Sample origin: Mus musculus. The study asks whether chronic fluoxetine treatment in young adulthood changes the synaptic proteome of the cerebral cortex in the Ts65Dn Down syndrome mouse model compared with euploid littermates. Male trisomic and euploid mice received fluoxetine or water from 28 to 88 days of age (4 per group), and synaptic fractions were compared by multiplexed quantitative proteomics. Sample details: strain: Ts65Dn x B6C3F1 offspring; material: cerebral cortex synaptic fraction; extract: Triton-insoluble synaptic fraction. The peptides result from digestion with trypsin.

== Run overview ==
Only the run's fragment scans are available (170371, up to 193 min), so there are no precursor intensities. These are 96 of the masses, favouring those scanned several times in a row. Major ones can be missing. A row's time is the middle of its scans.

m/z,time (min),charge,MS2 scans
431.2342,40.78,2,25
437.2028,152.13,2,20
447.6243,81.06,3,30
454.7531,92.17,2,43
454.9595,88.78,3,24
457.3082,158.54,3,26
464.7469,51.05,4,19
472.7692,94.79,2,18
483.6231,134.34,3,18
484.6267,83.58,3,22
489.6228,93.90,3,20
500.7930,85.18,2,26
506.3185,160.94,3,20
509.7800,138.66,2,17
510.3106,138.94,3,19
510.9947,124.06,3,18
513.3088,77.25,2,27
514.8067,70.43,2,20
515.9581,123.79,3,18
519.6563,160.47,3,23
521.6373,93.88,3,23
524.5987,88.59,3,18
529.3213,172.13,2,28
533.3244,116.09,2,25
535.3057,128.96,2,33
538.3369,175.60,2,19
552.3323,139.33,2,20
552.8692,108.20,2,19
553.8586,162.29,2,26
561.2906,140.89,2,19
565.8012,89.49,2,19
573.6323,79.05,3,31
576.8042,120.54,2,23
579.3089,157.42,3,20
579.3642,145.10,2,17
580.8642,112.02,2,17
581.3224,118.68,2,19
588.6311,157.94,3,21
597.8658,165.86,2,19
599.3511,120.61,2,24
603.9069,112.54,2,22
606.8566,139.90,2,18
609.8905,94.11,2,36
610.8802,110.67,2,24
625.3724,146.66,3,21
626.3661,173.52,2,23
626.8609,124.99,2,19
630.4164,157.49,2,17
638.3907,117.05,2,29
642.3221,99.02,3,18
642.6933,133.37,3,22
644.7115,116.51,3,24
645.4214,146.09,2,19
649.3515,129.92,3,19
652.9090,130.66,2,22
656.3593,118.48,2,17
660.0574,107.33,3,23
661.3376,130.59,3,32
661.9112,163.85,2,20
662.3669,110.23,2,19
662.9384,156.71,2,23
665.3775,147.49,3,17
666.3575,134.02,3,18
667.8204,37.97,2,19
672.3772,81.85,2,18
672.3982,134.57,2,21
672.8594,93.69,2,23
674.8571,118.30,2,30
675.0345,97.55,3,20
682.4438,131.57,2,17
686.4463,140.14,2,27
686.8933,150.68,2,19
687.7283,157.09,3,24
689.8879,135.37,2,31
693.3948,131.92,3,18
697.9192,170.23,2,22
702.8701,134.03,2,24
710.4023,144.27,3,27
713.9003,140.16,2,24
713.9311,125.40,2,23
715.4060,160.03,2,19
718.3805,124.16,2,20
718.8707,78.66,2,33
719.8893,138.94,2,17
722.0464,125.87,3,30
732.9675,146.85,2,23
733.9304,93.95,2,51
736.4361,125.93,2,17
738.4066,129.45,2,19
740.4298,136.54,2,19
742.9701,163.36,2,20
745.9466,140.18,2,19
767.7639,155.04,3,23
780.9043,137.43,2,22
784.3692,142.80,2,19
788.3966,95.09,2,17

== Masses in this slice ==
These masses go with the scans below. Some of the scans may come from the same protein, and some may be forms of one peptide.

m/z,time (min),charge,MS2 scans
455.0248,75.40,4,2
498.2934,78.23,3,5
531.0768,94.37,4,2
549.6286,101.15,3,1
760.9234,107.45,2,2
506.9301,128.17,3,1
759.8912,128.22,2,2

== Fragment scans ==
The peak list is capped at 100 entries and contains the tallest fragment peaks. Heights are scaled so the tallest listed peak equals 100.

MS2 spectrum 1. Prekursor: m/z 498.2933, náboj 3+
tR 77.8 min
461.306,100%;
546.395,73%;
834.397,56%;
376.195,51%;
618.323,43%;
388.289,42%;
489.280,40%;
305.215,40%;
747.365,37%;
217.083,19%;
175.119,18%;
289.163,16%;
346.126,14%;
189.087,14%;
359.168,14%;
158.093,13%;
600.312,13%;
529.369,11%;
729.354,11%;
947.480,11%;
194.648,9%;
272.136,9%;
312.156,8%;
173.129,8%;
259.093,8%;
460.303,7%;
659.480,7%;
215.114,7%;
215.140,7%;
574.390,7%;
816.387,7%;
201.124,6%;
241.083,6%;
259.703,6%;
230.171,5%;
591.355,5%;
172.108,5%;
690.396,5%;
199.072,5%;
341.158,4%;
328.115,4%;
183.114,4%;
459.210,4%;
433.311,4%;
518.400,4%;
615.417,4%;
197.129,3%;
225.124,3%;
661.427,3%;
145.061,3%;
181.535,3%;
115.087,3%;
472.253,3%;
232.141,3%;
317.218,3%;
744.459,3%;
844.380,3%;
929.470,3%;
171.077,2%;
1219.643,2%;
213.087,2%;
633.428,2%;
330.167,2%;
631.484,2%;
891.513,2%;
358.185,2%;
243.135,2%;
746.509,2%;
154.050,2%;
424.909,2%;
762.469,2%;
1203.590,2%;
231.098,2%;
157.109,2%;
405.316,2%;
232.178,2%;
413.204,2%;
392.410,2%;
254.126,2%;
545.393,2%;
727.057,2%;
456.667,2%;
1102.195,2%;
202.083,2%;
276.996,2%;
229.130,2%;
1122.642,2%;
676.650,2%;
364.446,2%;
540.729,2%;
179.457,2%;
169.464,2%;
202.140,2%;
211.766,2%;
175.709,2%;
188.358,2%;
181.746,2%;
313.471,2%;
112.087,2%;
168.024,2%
Peptide matches:
  LK[TMTpro]LSEELSGGR	99%
From: Actin-related protein 3 (Actr3, Q99JY9)
Fragment matches: 112.087 [R-NH3 immonium], 145.061 [int(SG)], 157.109 [y1-H2O+], 158.093 [y1-NH3+], 173.129 [int(LS-CO)], 175.119 [y1+], 183.114 [int(LS-H2O)], 189.087 [int(SE-CO)], 199.072 [int(SE-H2O)], 201.124 [int(LS)], 202.083 [int(SGG)], 215.114 [y2-NH3+], 215.140 [int(EL-CO)], 217.083 [int(SE)], 225.124 [int(EL-H2O)], 231.098 [int(EE-CO)], 232.141 [y2+], 241.083 [int(EE-H2O)], 243.135 [int(EL)], 259.093 [int(EE)], 272.136 [y3-NH3+], 289.163 [y3+], 305.215 [cleaved tag], 312.156 [int(LSE-H2O)], 328.115 [int(SEE-H2O)], 330.167 [int(LSE)], 346.126 [int(SEE)], 358.185 [y4-H2O+], 359.168 [y4-NH3+], 376.195 [y4+], 459.210 [int(LSEE)], 472.253 [y5-NH3+], 489.280 [y5+], 518.400 [a2+], 529.369 [b2-NH3+], 546.395 [b2+], 600.312 [y6-H2O+], 615.417 [int(K[TMTpro]LS-H2O)], 618.323 [y6+], 631.484 [a3+], 633.428 [int(K[TMTpro]LS)], 659.480 [b3+], 690.396 [y10++], 729.354 [y7-H2O+], 746.509 [b4+], 747.365 [y7+], 762.469 [int(K[TMTpro]LSE)], 816.387 [y8-H2O+], 834.397 [y8+], 929.470 [y9-H2O+], 947.480 [y9+]

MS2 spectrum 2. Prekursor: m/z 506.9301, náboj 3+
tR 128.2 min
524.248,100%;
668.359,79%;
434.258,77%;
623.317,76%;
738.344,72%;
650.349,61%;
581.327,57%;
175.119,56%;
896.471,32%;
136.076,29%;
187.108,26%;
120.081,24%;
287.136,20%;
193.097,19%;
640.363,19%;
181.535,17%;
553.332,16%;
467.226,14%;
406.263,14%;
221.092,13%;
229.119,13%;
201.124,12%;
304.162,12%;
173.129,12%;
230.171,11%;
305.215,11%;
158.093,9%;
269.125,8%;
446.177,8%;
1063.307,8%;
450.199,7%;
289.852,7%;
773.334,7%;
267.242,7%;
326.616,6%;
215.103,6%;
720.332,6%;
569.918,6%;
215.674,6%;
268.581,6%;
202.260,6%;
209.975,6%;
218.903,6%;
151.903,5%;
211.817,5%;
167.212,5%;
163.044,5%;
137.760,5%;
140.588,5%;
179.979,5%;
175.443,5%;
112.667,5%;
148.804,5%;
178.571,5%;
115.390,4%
Peptide matches:
  [TMTpro]-EFSIDVGYER	99%
From: Actin-related protein 3 (Actr3, Q99JY9)
Fragment matches: 120.081 [F immonium], 136.076 [Y immonium], 158.093 [y1-NH3+], 173.129 [int(SI-CO)], 175.119 [y1+], 187.108 [int(DV-CO)], 193.097 [int(GY-CO)], 201.124 [int(SI)], 215.103 [int(DV)], 221.092 [int(GY)], 229.119 [int(ID)], 287.136 [y2-NH3+], 304.162 [y2+], 305.215 [cleaved tag], 406.263 [a1+], 434.258 [b1+], 450.199 [y3-NH3+], 467.226 [y3+], 524.248 [y4+], 553.332 [a2+], 581.327 [b2+], 623.317 [y5+], 640.363 [a3+], 650.349 [b3-H2O+], 668.359 [b3+], 720.332 [y6-H2O+], 738.344 [y6+], 896.471 [b5+]

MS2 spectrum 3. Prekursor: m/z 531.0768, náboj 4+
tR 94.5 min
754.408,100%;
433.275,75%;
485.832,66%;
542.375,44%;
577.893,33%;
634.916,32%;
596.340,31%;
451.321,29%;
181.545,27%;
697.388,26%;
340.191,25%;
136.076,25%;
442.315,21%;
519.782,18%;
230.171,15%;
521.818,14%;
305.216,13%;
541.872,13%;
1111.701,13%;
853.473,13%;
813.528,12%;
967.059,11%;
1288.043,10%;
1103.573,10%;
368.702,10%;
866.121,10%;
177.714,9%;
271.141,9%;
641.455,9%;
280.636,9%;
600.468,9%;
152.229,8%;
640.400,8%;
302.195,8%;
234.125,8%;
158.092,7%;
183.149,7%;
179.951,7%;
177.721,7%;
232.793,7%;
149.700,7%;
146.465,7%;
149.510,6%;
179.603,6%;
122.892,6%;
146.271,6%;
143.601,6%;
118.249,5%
Peptide matches:
  [TMTpro]-QYTGVNAISK[TMTpro]K[TMTpro]	99%
From: Actin-related protein 3 (Actr3, Q99JY9)
Fragment matches: 136.076 [Y immonium], 271.141 [int(GVN)], 305.216 [cleaved tag], 433.275 [b1+], 442.315 [y2++], 451.321 [y1+], 485.832 [y3++], 542.375 [y4++], 577.893 [y5++], 596.340 [b2+], 634.916 [y6++], 697.388 [b3+], 754.408 [b4+], 853.473 [b5+]

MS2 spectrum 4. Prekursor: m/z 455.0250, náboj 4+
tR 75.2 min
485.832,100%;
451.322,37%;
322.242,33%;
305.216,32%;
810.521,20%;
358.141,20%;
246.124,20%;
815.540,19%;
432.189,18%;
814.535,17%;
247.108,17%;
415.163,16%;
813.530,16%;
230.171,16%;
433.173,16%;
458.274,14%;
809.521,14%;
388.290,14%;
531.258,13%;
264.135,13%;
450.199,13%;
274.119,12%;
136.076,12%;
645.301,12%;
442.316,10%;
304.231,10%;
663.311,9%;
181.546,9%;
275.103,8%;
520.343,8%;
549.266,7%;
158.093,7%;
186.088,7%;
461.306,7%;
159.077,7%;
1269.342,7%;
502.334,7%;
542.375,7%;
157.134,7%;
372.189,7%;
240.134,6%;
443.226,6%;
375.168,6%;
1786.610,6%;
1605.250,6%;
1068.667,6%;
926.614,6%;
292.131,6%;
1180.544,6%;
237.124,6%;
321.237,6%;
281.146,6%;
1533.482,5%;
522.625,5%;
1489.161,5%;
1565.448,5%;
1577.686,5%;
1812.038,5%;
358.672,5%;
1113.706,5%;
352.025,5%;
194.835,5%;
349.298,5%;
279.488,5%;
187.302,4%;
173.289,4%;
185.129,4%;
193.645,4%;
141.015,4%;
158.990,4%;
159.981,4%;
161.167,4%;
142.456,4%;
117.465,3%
Against scan 3, this peptide measures about 304.21 Da lighter. Recurring here: that scan's y1+, y2++, y3++ and y4++. Shifted by that mass: scan 3's b2+ to 292.131, b4+ to 450.199, b5+ to 549.266.
Peptide matches:
  QYTGVNAISK[TMTpro]K[TMTpro]	99%
From: Actin-related protein 3 (Actr3, Q99JY9)
Fragment matches: 136.076 [Y immonium], 264.135 [a2+], 274.119 [b2-H2O+], 275.103 [b2-NH3+], 292.131 [b2+], 305.216 [cleaved tag], 372.189 [int(TGVN)], 375.168 [b3-H2O+], 432.189 [b4-H2O+], 433.173 [b4-NH3+], 442.316 [y2++], 450.199 [b4+], 451.322 [y1+], 485.832 [y3++], 531.258 [b5-H2O+], 542.375 [y4++], 549.266 [b5+], 645.301 [b6-H2O+], 663.311 [b6+]

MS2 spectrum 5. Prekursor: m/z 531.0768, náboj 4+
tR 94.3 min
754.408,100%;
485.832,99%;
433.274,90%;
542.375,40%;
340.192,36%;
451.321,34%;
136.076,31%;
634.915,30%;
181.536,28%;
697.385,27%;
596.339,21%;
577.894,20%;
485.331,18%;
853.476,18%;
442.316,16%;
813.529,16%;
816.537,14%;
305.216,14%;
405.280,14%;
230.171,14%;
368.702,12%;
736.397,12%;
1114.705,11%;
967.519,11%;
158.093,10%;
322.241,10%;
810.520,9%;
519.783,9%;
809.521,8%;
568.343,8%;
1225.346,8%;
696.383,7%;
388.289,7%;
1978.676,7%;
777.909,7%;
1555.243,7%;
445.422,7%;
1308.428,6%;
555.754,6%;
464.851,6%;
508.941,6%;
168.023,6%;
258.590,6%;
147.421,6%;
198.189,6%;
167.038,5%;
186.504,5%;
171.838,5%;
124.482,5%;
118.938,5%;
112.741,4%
Same precursor as scan 3 and at about the same time. The peaks in common include that scan's b4+, b5+, y1+, y2++, y3++, y4++, y5++ and y6++.
Peptide matches:
  [TMTpro]-QYTGVNAISK[TMTpro]K[TMTpro]	99%
From: Actin-related protein 3 (Actr3, Q99JY9)
Fragment matches: 136.076 [Y immonium], 305.216 [cleaved tag], 405.280 [a1+], 433.274 [b1+], 442.316 [y2++], 451.321 [y1+], 485.832 [y3++], 542.375 [y4++], 568.343 [a2+], 577.894 [y5++], 596.339 [b2+], 634.915 [y6++], 697.385 [b3+], 736.397 [b4-H2O+], 754.408 [b4+], 853.476 [b5+], 967.519 [b6+]

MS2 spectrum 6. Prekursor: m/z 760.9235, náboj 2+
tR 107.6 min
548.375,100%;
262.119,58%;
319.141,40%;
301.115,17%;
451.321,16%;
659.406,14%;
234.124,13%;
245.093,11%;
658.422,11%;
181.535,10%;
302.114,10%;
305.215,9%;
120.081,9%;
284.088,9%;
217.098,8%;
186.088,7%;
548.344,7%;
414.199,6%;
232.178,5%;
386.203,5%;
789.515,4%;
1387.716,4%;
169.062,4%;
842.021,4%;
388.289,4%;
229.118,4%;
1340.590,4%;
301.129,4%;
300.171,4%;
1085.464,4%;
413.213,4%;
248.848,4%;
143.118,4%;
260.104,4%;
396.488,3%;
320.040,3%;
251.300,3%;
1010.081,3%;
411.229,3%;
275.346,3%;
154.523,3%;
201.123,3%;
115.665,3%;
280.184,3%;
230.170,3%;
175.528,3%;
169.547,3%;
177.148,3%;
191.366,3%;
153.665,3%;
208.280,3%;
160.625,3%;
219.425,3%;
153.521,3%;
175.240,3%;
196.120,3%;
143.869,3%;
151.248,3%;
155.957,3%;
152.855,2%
Peptide matches: unknown

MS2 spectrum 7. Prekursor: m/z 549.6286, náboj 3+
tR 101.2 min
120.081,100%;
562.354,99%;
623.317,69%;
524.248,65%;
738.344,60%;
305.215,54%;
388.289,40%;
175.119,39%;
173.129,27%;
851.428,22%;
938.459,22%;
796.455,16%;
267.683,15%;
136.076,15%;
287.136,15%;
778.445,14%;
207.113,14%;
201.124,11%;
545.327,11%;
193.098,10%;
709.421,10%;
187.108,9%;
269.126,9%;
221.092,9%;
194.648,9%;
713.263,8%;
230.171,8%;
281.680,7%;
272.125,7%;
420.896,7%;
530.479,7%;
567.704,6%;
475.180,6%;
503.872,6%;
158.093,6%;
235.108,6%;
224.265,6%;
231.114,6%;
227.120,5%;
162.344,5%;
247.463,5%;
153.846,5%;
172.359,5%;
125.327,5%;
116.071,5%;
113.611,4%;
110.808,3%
Compared with scan 2, the neutral mass is about 128.10 Da heavier. The peaks in common include scan 2's y1+, y4+, y5+ and y6+. Moved by the same mass: that scan's b1+ to 562.354 (b2+ here), b2+ to 709.421 (b3+ here), b3+ to 796.455 (b4+ here).
Peptide matches:
  K[TMTpro]EFSIDVGYER	55%
  [TMTpro]-KEFSIDVGYER	40%
Positional isomers that this scan does not fully resolve.
From: Actin-related protein 3 (Actr3, Q99JY9)
Fragment matches, taking the likeliest candidate: 120.081 [F immonium], 136.076 [Y immonium], 158.093 [y1-NH3+], 173.129 [int(SI-CO)], 175.119 [y1+], 193.098 [int(GY-CO)], 201.124 [int(SI)], 207.113 [int(FS-CO)], 221.092 [int(GY)], 235.108 [int(FS)], 272.125 [int(DVG)], 281.680 [b2++], 287.136 [y2-NH3+], 305.215 [cleaved tag], 524.248 [y4+], 545.327 [b2-NH3+], 562.354 [b2+], 623.317 [y5+], 709.421 [b3+], 738.344 [y6+], 778.445 [b4-H2O+], 796.455 [b4+], 851.428 [y7+], 938.459 [y8+]

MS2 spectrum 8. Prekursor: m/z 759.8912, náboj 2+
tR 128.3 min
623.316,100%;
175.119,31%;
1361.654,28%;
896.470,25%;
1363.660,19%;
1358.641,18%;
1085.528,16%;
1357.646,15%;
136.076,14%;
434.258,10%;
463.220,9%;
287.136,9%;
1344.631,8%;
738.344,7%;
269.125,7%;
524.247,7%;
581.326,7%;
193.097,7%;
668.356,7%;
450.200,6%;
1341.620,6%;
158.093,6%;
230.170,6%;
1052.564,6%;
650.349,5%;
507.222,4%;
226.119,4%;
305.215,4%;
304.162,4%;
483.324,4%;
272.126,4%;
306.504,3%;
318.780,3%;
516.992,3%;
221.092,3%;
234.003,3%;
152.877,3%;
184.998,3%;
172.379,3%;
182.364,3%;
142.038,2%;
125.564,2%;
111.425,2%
The same neutral mass as scan 2, at another charge and at about the same time. Shared peaks include scan 2's b2+, b3+, b5+, y1+, y2+, y4+, y5+ and y6+.
Peptide matches:
  [TMTpro]-EFSIDVGYER	99%
From: Actin-related protein 3 (Actr3, Q99JY9)
Fragment matches: 136.076 [Y immonium], 158.093 [y1-NH3+], 175.119 [y1+], 193.097 [int(GY-CO)], 221.092 [int(GY)], 272.126 [int(DVG)], 287.136 [y2-NH3+], 304.162 [y2+], 305.215 [cleaved tag], 434.258 [b1+], 450.200 [y3-NH3+], 463.220 [int(FSID)], 507.222 [y4-NH3+], 524.247 [y4+], 581.326 [b2+], 623.316 [y5+], 650.349 [b3-H2O+], 668.356 [b3+], 738.344 [y6+], 896.470 [b5+], 1052.564 [b7+], 1085.528 [y9+]

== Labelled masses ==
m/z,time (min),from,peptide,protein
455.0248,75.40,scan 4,QYTGVNAISK[TMTpro]K[TMTpro],Actr3
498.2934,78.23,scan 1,LK[TMTpro]LSEELSGGR,Actr3
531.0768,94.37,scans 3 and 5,[TMTpro]-QYTGVNAISK[TMTpro]K[TMTpro],Actr3
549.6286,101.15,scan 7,K[TMTpro]EFSIDVGYER (site uncertain),Actr3
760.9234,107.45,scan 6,unlabelled,-
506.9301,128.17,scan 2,[TMTpro]-EFSIDVGYER,Actr3
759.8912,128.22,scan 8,[TMTpro]-EFSIDVGYER,Actr3

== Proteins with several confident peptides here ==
- Scans 1, 2, 3, 4, 5, 7 and 8: 4 peptides of Actin-related protein 3 (Actr3, Q99JY9). These scans cover residues 255-275 and 347-357 of its 418 residues.